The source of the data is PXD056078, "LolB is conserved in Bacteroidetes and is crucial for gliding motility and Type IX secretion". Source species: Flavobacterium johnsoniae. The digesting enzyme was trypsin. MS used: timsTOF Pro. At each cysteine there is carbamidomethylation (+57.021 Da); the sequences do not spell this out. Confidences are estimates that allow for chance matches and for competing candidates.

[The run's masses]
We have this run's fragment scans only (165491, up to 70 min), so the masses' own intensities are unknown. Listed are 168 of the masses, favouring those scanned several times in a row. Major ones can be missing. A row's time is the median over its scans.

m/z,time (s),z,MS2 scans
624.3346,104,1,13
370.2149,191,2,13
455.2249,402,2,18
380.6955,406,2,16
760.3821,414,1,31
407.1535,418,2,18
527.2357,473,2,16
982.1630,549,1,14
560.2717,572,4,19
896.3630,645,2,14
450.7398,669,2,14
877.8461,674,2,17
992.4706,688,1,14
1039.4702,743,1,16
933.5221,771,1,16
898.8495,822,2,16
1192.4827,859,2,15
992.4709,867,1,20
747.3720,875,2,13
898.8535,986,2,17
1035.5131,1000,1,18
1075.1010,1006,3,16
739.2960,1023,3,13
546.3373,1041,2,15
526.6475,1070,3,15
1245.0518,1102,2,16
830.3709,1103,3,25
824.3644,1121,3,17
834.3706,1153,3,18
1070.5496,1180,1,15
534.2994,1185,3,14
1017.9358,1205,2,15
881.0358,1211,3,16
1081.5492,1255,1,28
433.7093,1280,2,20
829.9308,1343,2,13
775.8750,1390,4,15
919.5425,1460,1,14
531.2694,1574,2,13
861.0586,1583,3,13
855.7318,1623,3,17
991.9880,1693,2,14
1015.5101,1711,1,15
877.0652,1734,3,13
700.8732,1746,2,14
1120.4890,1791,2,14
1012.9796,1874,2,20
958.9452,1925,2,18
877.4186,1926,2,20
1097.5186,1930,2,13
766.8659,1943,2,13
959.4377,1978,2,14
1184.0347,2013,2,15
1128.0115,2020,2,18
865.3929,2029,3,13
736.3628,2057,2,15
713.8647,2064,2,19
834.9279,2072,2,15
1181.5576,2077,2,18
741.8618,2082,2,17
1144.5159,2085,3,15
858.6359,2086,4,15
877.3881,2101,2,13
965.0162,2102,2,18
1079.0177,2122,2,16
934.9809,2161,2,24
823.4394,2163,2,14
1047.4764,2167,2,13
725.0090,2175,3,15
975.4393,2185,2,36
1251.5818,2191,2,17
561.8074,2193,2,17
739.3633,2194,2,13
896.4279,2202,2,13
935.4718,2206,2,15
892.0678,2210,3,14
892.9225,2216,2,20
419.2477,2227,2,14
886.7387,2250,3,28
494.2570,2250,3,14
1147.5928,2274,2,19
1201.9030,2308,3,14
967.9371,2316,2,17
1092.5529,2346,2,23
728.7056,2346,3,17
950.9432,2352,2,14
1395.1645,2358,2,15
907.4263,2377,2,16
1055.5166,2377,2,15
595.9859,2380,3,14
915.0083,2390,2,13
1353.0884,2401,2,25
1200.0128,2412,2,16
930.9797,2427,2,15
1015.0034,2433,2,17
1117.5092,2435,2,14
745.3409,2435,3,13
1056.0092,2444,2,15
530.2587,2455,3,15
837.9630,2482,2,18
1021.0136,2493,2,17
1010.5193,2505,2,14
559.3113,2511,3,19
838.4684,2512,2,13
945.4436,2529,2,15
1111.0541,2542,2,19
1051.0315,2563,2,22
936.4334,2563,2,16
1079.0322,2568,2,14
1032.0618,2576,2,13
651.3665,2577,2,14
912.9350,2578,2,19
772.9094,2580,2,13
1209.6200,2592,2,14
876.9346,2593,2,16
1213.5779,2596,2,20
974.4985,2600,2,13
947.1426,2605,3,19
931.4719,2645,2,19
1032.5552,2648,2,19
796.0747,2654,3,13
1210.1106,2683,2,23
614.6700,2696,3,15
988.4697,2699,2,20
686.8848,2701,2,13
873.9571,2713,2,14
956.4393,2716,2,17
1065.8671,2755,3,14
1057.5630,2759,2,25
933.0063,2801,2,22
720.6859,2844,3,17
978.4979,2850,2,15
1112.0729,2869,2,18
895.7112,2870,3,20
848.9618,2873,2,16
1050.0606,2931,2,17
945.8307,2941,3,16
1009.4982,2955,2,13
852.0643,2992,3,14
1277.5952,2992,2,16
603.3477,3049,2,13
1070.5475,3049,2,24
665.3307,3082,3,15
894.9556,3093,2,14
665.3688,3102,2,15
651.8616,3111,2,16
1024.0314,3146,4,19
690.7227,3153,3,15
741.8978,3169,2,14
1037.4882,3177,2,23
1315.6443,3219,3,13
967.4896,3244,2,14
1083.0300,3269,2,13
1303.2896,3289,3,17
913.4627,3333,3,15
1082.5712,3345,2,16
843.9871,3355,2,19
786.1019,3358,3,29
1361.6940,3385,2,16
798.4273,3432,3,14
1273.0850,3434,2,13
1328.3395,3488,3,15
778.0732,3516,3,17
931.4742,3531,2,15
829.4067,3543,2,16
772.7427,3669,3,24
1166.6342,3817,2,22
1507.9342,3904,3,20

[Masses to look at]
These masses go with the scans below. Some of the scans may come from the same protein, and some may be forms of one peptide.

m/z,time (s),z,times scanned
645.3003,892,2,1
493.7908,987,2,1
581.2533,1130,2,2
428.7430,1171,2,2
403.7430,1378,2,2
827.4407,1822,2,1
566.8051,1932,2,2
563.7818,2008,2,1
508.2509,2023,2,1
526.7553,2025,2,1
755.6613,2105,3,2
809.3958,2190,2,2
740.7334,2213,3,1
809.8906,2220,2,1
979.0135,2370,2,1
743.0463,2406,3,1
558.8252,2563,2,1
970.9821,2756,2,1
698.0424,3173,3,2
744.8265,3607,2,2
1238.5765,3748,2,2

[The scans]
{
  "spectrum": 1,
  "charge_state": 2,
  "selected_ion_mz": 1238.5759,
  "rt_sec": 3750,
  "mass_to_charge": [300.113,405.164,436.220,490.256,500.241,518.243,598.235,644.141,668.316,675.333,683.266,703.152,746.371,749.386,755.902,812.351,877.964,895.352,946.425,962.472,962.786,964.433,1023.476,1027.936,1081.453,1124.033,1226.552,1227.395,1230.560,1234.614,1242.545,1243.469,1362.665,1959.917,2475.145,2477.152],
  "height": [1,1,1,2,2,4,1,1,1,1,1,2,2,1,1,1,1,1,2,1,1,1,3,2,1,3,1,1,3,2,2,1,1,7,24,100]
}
Hits:
* ETSLSPSDFMFPMFIAEGENVK - 90%
Peak labels: b(5) (518.243); y(18)^2 (1023.476); b(5)-H2O (500.241); a(5) (490.256); y(11) (1234.614); b(11) (1242.545); y(7) (746.371); b(9)-H2O (946.425); b(9) (964.433); y(6) (675.333)

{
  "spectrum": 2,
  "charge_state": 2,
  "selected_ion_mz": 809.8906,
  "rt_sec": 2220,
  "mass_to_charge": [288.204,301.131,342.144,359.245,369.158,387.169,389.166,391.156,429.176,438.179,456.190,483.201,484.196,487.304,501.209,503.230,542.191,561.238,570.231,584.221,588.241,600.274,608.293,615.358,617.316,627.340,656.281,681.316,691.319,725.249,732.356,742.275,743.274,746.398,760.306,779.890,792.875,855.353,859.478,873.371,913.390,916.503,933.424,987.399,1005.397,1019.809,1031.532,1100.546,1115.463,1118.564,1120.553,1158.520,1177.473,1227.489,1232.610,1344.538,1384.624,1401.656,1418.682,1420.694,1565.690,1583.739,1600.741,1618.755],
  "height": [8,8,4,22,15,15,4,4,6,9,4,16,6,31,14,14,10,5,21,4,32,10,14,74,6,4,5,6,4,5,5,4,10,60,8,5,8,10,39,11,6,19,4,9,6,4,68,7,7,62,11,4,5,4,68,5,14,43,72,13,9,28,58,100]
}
Hits:
* EAWNSN[Deamidated]GLMQQAIR - 99%
Peak labels: y(5) (615.358); y(12) (1418.682); y(11) (1232.610); y(9) (1031.532); y(10) (1118.564); y(6) (746.398); y(12)-NH3 (1401.656); y(7) (859.478); b(5) (588.241); y(4) (487.304); y(3) (359.245); b(5)-H2O (570.231); y(8) (916.503); b(4)-H2O (483.201); b(3) (387.169); b(3)-H2O (369.158); b(4) (501.209); y(11)-NH3^2 (608.293); b(8) (873.371); b(7)-NH3 (743.274); b(8)-H2O (855.353); b(9)-NH3 (987.399); y(2) (288.204); internal-WN (301.131); y(10)-H2O (1100.546); b(10)-NH3 (1115.463); b(7)-H2O (742.275)

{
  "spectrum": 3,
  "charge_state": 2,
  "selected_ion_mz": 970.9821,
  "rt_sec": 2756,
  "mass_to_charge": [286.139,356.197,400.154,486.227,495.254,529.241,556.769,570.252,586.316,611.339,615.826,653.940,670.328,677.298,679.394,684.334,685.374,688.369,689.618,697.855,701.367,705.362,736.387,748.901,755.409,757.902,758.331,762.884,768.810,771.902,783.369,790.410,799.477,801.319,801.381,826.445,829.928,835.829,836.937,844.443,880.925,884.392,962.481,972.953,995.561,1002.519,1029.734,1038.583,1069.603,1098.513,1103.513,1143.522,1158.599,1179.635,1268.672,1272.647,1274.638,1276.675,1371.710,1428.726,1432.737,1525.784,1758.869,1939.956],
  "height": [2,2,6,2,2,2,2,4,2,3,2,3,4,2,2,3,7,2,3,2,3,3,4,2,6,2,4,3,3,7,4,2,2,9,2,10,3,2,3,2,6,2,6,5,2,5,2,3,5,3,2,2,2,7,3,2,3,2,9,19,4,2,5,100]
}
Hits:
* LREGLDAAGFQNVGIMSY - 90%
Peak labels: b(14) (1428.726); b(8) (826.445); b(13) (1371.710); p-NH3^2 (962.481); y(3) (400.154); b(7) (755.409); y(7) (783.369); y(5) (570.252); b(15)-NH3^2 (762.884); y(10)-NH3 (1098.513); b(16)^2 (836.937); internal-GLD (286.139); b(11) (1158.599); b(12) (1272.647)

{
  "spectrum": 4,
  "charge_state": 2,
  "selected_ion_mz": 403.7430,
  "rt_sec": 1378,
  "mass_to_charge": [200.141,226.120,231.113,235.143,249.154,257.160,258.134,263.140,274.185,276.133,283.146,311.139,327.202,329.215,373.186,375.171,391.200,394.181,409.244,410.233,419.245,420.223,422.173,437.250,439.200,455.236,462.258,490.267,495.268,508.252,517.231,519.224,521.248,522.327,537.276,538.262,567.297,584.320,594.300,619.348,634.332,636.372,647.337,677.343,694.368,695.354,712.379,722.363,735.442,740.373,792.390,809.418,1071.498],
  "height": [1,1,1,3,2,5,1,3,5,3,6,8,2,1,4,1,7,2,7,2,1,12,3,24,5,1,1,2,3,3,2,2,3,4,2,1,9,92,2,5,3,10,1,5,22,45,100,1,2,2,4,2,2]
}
Hits:
* AVNIYVK - 90%
Peak labels: y(5) (636.372); y(3) (409.244); a(3) (257.160); y(5)-NH3 (619.348); y(4) (522.327); y(6) (735.442)

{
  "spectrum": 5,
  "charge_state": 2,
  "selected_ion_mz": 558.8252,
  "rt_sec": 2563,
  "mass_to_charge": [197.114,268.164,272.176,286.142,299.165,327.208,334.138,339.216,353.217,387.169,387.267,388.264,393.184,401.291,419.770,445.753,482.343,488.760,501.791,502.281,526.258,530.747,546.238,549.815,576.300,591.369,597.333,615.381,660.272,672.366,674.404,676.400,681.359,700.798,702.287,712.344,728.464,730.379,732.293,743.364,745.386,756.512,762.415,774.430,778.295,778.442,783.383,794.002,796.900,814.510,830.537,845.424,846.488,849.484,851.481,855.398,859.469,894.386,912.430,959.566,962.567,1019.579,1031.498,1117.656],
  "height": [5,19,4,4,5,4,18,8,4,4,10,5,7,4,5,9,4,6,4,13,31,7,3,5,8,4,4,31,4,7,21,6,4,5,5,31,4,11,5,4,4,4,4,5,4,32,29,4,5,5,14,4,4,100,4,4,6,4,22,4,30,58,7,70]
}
Hits:
* PGIAYLDIVR - 99%
Peak labels: y(7) (849.484); y(9) (1019.579); y(6) (778.442); y(5) (615.381); y(8) (962.567); b(3) (268.164); b(7) (730.379); y(3) (387.267); p-H2O^2 (549.815); y(9)-NH3^2 (501.791); b(6)-H2O (597.333)

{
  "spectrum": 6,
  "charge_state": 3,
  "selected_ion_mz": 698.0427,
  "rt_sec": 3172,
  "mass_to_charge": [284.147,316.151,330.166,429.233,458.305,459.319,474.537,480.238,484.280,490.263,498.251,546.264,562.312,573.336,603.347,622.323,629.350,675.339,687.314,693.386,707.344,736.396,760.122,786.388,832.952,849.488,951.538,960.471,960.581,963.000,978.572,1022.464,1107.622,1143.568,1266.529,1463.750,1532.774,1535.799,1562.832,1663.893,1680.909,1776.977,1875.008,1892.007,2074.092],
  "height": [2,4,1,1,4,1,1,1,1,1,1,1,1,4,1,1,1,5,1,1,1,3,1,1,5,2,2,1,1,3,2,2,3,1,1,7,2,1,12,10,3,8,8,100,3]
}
Hits:
* SIDLTVEEVKELYDLGIR - 99%
Peak labels: y(16) (1892.007); y(13) (1562.832); y(14) (1663.893); y(15) (1776.977); y(12) (1463.750); b(3) (316.151); y(4) (458.305); y(5) (573.336); y(6) (736.396); y(7) (849.488); internal-DLT (330.166); y(10)^2 (603.347); b(11)^2 (622.323); b(6) (629.350); b(4) (429.233)

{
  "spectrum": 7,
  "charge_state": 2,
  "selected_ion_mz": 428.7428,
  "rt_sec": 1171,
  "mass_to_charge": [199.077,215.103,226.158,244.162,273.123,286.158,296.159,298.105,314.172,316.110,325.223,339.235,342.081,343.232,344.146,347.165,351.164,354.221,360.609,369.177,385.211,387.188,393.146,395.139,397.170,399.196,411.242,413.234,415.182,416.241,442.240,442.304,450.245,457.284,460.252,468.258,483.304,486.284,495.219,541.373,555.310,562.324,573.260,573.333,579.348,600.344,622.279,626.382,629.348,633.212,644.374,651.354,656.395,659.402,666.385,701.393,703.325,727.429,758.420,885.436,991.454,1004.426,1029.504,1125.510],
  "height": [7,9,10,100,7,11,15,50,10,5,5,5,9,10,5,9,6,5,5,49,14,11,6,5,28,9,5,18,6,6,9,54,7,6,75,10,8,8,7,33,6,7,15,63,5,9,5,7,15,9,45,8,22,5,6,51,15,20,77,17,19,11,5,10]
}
Hits:
* EADVVVPK - 99%
Peak labels: y(2) (244.162); y(4) (442.304); b(3)-H2O (298.105); y(5) (541.373); b(4)-H2O (397.170); y(6) (656.395); y(7) (727.429); internal-DVVV (413.234); a(4) (387.188); internal-DVV (314.172); y(3) (343.232); b(4) (415.182); b(3) (316.110); y(3)-H2O (325.223)

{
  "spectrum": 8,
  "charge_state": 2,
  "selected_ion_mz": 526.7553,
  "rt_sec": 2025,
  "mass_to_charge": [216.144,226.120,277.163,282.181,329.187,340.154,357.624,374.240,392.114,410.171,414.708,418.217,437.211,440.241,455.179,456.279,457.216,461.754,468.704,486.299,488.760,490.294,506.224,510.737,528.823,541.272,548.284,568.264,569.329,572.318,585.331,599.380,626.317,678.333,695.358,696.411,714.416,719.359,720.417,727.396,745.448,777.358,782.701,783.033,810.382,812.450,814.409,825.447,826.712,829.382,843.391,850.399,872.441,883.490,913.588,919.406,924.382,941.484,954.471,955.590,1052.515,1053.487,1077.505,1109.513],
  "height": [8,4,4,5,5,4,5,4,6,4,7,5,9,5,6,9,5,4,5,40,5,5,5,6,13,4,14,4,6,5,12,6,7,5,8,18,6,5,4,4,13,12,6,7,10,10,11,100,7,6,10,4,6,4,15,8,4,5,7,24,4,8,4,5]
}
Hits:
* ELDFMQAAK - 90%
Peak labels: y(5) (548.284); y(7) (810.382); y(6) (695.358); y(6)-NH3 (678.333); b(3)-H2O (340.154); p (1052.515)

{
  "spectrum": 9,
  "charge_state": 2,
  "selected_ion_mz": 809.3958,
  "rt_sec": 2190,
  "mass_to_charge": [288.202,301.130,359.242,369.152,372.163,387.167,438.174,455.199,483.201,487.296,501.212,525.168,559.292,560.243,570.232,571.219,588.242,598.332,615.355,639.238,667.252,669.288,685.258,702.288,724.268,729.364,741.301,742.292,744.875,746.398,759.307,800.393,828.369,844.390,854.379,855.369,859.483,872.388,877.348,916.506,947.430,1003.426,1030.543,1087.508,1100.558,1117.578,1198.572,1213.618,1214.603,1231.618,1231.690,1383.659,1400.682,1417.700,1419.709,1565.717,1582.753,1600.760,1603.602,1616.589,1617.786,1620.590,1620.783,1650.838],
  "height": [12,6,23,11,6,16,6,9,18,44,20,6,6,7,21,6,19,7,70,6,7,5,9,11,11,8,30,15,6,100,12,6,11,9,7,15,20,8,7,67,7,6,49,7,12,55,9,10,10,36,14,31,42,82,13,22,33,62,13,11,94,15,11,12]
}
Against scan 2, this peptide measures about 0.99 Da lighter. Shared peaks include that scan's b(5), y(2), y(3), y(4), y(5), y(6), y(7) and y(8). Moved by the same mass: scan 2's b(8) to 872.388, y(9) to 1030.543, y(10) to 1117.578, y(11) to 1231.618, y(12) to 1417.700.
Hits:
* EAWNSNGLMQQAIR - 99%
Peak labels: y(6) (746.398); p (1617.786); y(12) (1417.700); y(5) (615.355); y(8) (916.506); y(10) (1117.578); y(9) (1030.543); y(4) (487.296); y(12)-NH3 (1400.682); y(11) (1231.618); b(7)-H2O (741.301); y(3) (359.242); b(5)-H2O (570.232); b(4) (501.212); y(7) (859.483); b(5) (588.242); b(4)-H2O (483.201); b(3) (387.167); b(8)-NH3 (855.369); b(7)-NH3 (742.292); y(2) (288.202); b(7) (759.307); y(10)-NH3 (1100.558); b(3)-H2O (369.152); b(6) (702.288); y(11)-NH3 (1214.603); y(11)-H2O (1213.618); b(6)-NH3 (685.258); a(8) (844.390); b(8) (872.388); y(6)-NH3 (729.364); b(8)-H2O (854.379); a(5) (560.243); y(5)-NH3 (598.332); p-H2O^2 (800.393); b(5)-NH3 (571.219); y(13)^2 (744.875); b(9) (1003.426); internal-WN (301.130); y(10)^2 (559.292)

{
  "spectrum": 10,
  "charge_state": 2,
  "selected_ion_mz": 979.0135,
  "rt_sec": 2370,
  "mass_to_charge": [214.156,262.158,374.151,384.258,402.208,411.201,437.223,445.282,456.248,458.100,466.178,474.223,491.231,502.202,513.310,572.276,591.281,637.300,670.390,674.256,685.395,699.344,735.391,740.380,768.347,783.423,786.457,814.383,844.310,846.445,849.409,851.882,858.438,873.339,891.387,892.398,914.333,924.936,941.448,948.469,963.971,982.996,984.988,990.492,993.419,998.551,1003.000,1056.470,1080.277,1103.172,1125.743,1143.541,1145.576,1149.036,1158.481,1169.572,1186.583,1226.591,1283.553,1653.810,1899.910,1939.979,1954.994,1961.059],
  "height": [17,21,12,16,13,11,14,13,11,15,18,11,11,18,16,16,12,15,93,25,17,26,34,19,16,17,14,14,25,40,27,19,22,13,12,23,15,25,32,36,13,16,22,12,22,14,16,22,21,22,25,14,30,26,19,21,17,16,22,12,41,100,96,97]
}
Hits:
* QINFNVENNITPQALNK - 90%
Peak labels: y(6) (670.390); b(8)-H2O (941.448); b(6)-NH3 (699.344); y(15)^2 (858.438); b(9)-NH3 (1056.470); b(10)-NH3 (1169.572); a(2) (214.156); b(10) (1186.583); y(9) (998.551); y(4) (445.282)

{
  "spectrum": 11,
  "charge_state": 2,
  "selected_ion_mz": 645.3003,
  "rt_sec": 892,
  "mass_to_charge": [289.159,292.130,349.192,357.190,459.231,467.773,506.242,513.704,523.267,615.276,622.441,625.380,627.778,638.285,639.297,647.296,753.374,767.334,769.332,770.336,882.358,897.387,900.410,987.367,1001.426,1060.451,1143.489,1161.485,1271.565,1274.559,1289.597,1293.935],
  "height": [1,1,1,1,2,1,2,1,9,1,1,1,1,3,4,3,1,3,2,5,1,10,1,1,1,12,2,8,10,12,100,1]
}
Hits:
* KTYQMDYANR - 99%
Peak labels: y(8) (1060.451); y(7) (897.387); y(4) (523.267); y(9) (1161.485); b(6) (767.334); y(5) (638.285); y(6) (769.332); y(4)-NH3 (506.242); y(9)-H2O (1143.489); y(2) (289.159); b(8) (1001.426)

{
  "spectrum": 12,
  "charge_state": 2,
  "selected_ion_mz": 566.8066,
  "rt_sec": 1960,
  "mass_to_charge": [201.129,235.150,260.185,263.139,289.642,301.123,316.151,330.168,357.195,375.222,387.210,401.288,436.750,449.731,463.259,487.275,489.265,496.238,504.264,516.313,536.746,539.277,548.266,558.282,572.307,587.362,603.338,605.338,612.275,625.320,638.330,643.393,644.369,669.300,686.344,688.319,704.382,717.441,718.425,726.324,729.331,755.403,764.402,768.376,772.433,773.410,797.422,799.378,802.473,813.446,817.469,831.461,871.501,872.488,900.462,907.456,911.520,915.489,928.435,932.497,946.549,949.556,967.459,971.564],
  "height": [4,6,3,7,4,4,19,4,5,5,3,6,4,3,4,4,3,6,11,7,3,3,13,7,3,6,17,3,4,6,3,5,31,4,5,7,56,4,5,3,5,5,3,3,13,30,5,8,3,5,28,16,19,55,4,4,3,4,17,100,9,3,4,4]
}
Compared with scan 6, the neutral mass is about 959.51 Da lighter. The peaks in common include scan 6's b(3). Moved by the same mass: that scan's y(13) to 603.338 (y(5) here), y(14) to 704.382 (y(6) here), y(15) to 817.469 (y(7) here), y(16) to 932.497 (y(8) here).
Hits:
* SIDLTVEEVK - 99%
Peak labels: y(8) (932.497); y(6) (704.382); y(7) (817.469); b(3) (316.151); y(5) (603.338); y(4) (504.264); y(3) (375.222); internal-DLT (330.168)
Further peaks fit a co-eluting peptide: YVVEGANLIR, 2+, precursor 567.32. Ions: b(2) (263.139); y(3) (401.288); y(6) (643.393); y(7) (772.433); y(8) (871.501)

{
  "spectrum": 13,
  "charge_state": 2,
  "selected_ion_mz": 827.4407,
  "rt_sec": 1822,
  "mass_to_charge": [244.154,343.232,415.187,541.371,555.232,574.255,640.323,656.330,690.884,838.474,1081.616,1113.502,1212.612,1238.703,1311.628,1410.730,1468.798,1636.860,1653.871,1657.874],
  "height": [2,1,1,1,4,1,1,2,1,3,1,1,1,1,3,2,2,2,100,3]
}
Against scan 7, the neutral mass is about 797.40 Da heavier. Shared peaks include that scan's y(3) and y(5). Shifted by that mass: that scan's b(3) to 1113.502 (b(11) here).
Hits:
* DALDSAPKEADVVVPK - 90%
Peak labels: p (1653.871); b(6)-H2O (555.232); y(8)-H2O (838.474); b(13) (1311.628); b(14) (1410.730); b(13)^2 (656.330); y(10) (1081.616); b(11) (1113.502); y(5) (541.371); b(4) (415.187); y(3) (343.232)

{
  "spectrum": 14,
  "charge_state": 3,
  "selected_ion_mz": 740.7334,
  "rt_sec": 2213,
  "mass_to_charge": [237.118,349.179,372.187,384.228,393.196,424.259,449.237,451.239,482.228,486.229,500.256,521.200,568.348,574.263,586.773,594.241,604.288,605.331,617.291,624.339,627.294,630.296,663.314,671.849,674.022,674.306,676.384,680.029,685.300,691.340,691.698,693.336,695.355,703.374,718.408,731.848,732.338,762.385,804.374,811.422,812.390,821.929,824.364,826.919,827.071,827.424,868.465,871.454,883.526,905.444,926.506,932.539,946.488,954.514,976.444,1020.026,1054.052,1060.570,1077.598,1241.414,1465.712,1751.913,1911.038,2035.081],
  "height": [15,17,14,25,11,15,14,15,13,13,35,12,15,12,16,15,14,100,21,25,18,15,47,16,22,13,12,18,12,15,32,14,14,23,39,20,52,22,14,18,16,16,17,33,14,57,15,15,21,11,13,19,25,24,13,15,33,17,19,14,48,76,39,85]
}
Hits:
* LAQGVVDGEKYQTLLGVTGSGK - 90%
Peak labels: y(7) (605.331); y(17) (1751.913); y(16)^2 13C (827.424); y(8) (718.408); y(21)^2 (1054.052); y(16)^2 (826.919); y(19)^2 (954.514); y(10) (932.539); b(6) (568.348); b(13)^2 (695.355); y(5) (449.237); y(13)^2 (676.384)

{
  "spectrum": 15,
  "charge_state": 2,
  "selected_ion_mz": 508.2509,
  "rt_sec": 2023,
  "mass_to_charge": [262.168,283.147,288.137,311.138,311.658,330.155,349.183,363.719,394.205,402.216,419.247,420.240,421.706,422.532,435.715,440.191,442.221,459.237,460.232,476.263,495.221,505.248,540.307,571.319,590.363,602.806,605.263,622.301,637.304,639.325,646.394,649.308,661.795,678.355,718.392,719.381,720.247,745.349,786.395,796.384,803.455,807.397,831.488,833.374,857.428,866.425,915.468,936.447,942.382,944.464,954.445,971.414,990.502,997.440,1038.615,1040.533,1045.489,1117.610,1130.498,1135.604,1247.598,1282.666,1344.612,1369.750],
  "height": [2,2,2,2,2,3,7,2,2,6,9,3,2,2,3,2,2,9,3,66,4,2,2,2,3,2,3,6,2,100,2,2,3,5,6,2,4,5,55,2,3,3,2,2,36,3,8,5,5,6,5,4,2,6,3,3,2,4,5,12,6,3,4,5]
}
Hits:
* ASAFYGPFR - 99%
Peak labels: y(5) (639.325); y(4) (476.263); y(6) (786.395); y(7) (857.428); y(4)-NH3 (459.237); y(3)-NH3 (402.216); y(8) (944.464); y(5)-NH3 (622.301); internal-FY-CO (283.147); internal-FY (311.138)

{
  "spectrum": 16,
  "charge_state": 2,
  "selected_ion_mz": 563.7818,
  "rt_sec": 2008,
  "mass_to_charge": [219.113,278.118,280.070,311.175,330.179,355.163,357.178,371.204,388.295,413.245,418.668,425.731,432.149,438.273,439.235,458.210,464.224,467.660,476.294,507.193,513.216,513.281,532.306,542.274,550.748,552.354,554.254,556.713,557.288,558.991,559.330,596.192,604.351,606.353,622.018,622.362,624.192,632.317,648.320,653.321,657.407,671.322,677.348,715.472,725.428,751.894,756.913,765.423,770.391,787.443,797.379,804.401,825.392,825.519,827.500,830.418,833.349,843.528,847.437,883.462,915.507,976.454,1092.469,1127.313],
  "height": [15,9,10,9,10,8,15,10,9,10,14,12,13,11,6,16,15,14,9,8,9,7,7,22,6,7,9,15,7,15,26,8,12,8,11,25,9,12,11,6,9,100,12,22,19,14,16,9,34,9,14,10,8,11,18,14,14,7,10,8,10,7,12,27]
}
Hits:
* ENLVEYGFR - 98%
Peak labels: y(5) (671.322); y(6) (770.391); y(4) (542.274); b(3) (357.178); y(7) (883.462)
Further peaks fit a co-eluting peptide: RNELYATQIVDKLK, 3+, precursor 564.32. Ions: y(3) (388.295); b(4) (513.281); y(6) (715.472); y(7) (843.528)

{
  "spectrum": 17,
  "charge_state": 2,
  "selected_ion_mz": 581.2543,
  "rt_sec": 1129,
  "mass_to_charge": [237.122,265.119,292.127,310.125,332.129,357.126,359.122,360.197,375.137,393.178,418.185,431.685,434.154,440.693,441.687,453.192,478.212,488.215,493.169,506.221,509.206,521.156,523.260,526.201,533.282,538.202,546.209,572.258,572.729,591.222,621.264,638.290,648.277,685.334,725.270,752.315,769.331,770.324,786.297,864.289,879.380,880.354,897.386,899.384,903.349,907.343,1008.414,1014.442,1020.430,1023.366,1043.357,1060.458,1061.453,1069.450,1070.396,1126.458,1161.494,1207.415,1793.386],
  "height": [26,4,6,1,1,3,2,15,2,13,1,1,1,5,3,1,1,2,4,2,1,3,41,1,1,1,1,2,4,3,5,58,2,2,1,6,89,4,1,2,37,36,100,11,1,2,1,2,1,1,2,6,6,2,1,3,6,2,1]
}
Relative to scan 11, this peptide measures about 128.09 Da lighter. Shared peaks include that scan's y(4), y(5), y(6), y(7) and y(8).
Hits:
* TYQMDYANR - 99%
Peak labels: y(7) (897.386); y(6) (769.331); y(5) (638.290); y(4) (523.260); y(7)-H2O (879.380); y(7)-NH3 (880.354); a(2) (237.122); y(3) (360.197); b(3) (393.178); y(8) 13C (1061.453); p (1161.494); y(6)-NH3 (752.315); y(8) (1060.458); internal-YQ (292.127); y(7)-NH3^2 (440.693); y(5)-NH3 (621.264); b(2) (265.119); p-H2O^2 (572.258); internal-QMD (375.137)

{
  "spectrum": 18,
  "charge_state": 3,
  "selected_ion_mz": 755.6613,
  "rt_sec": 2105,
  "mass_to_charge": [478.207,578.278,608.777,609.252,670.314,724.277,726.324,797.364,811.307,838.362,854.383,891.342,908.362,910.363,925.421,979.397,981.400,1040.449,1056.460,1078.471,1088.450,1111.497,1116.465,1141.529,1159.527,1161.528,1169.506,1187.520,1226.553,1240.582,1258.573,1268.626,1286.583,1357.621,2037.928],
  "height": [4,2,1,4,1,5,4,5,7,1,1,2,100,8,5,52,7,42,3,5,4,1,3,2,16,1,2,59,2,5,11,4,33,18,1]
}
Hits:
* MAVSHAEAGADFVAPSDMMDGR - 99%
Peak labels: y(8) (908.362); b(12) (1187.520); y(9) (979.397); b(11) (1040.449); b(13) (1286.583); b(14) (1357.621); a(12) (1159.527); y(7) (811.307); b(10) (925.421); y(10) (1078.471); b(8) (797.364); y(6) (724.277); y(4) (478.207); y(5) (609.252); b(7) (726.324); b(12)-H2O (1169.506); y(8)-NH3 (891.342); b(9) (854.383); b(14)-H2O^2 (670.314)

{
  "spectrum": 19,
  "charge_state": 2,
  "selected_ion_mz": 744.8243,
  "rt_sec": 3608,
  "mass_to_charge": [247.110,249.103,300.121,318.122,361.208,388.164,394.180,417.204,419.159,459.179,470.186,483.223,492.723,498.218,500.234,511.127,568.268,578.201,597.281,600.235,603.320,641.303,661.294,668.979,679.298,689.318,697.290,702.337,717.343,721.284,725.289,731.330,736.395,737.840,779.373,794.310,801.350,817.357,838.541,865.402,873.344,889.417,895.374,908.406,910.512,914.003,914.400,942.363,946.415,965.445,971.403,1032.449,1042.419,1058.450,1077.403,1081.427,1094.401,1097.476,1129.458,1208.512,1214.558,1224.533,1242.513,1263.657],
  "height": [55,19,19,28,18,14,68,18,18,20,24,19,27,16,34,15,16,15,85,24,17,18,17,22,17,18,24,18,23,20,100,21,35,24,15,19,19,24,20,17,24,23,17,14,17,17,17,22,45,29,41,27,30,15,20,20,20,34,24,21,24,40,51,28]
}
Hits:
* ETSLSPSDFMFPM - 99%
Peak labels: b(6)-H2O (597.281); y(3) (394.180); y(2) (247.110); b(11) (1242.513); b(9)-H2O (946.415); y(8) (971.403); b(11)-H2O (1224.533); b(5)-H2O (500.234); b(8) (817.357); b(3)-H2O (300.121); b(7) (702.337); y(9) (1058.450)

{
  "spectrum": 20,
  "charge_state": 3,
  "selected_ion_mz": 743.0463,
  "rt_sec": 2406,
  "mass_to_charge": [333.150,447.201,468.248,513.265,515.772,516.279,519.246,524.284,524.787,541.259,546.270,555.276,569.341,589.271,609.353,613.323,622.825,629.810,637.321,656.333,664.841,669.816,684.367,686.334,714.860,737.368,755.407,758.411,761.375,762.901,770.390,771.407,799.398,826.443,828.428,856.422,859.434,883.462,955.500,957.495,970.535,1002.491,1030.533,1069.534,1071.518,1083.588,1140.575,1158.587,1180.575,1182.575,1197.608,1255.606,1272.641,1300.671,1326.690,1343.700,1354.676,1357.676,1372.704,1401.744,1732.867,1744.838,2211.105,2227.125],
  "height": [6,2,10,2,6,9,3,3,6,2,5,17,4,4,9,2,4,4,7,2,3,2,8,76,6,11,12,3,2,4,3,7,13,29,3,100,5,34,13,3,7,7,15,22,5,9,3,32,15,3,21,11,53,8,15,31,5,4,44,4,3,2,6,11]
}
Compared with scan 3, the neutral mass is about 286.17 Da heavier. The peaks in common include that scan's b(7), b(8), b(11) and b(12). Moved by the same mass: that scan's y(5) to 856.422 (y(8) here), y(7) to 1069.534 (y(10) here).
Hits:
* LREGLDAAGFQNVGIMSYSAK - 99%
Peak labels: y(8) (856.422); b(12) (1272.641); b(9) (883.462); b(11) (1158.587); b(8) (826.443); y(10) (1069.534); y(11) (1197.608); y(5) (555.276); y(11)-NH3 (1180.575); b(10) (1030.533); y(9) (955.500); y(7) (799.398); b(7) (755.407); p-NH3^3 (737.368); p (2227.125); b(12)-NH3 (1255.606); y(4) (468.248); b(6) (684.367); b(15)^2 (771.407); b(14)^2 (714.860); b(10)^2 (515.772); b(13)-NH3 (1354.676); b(5) (569.341); b(15)-NH3^2 (762.901); b(11)-H2O (1140.575); b(16)-NH3^2 (828.428); internal-GFQN (447.201)

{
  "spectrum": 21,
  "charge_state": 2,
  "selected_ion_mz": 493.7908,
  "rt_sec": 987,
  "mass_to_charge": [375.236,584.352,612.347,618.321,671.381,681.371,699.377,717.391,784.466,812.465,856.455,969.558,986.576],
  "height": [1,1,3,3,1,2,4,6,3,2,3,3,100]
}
Hits:
* LRVNESIR - 99%
Peak labels: p (986.576); y(6) (717.391); b(6) (699.377); y(5) (618.321); b(5) (612.347); a(7) (784.466); b(7) (812.465); b(6)-H2O (681.371); y(3) (375.236); a(6) (671.381); a(5) (584.352)

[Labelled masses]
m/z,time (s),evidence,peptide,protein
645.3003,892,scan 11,KTYQMDYANR,Delta-aminolevulinic acid dehydratase (A0A1M5RFL4)
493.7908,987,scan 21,LRVNESIR,Delta-aminolevulinic acid dehydratase (A0A1M5RFL4)
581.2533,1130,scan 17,TYQMDYANR,Delta-aminolevulinic acid dehydratase (A0A1M5RFL4)
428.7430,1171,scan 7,EADVVVPK,Delta-aminolevulinic acid dehydratase (A0A1M5RFL4)
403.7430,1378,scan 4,AVNIYVK,Delta-aminolevulinic acid dehydratase (A0A1M5RFL4)
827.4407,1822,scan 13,DALDSAPKEADVVVPK,Delta-aminolevulinic acid dehydratase (A0A1M5RFL4)
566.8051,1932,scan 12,SIDLTVEEVK,Delta-aminolevulinic acid dehydratase (A0A1M5RFL4)
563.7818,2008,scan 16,ENLVEYGFR,uvrB
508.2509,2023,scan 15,ASAFYGPFR,Delta-aminolevulinic acid dehydratase (A0A1M5RFL4)
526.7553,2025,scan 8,ELDFMQAAK,uvrB
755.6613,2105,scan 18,MAVSHAEAGADFVAPSDMMDGR,Delta-aminolevulinic acid dehydratase (A0A1M5RFL4)
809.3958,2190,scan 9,EAWNSNGLMQQAIR,Delta-aminolevulinic acid dehydratase (A0A1M5RFL4)
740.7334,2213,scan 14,LAQGVVDGEKYQTLLGVTGSGK,uvrB
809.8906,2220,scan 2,EAWNSN[Deamidated]GLMQQAIR,Delta-aminolevulinic acid dehydratase (A0A1M5RFL4)
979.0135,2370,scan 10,QINFNVENNITPQALNK,uvrB
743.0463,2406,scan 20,LREGLDAAGFQNVGIMSYSAK,Delta-aminolevulinic acid dehydratase (A0A1M5RFL4)
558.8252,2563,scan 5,PGIAYLDIVR,Delta-aminolevulinic acid dehydratase (A0A1M5RFL4)
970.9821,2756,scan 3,LREGLDAAGFQNVGIMSY,Delta-aminolevulinic acid dehydratase (A0A1M5RFL4)
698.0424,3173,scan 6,SIDLTVEEVKELYDLGIR,Delta-aminolevulinic acid dehydratase (A0A1M5RFL4)
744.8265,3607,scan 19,ETSLSPSDFMFPM,Delta-aminolevulinic acid dehydratase (A0A1M5RFL4)
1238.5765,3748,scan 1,ETSLSPSDFMFPMFIAEGENVK,Delta-aminolevulinic acid dehydratase (A0A1M5RFL4)

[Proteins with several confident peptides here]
- Scans 1, 2, 3, 4, 5, 6, 7, 9, 11, 12, 13, 15, 17, 18, 19, 20 and 21: 16 peptides of Delta-aminolevulinic acid dehydratase (SAMN05444388_108133, A0A1M5RFL4). These scans cover residues 10-17, 22-43, 56-80, 92-105, 151-172, 176-196, 198-222, 225-234 and 256-265 of its 331 residues.
- Scans 8, 10, 14 and 16: 4 peptides of UvrABC system protein B (uvrB, A5FHX1). These scans cover residues 22-43, 357-365, 573-589 and 642-650 of its 663 residues.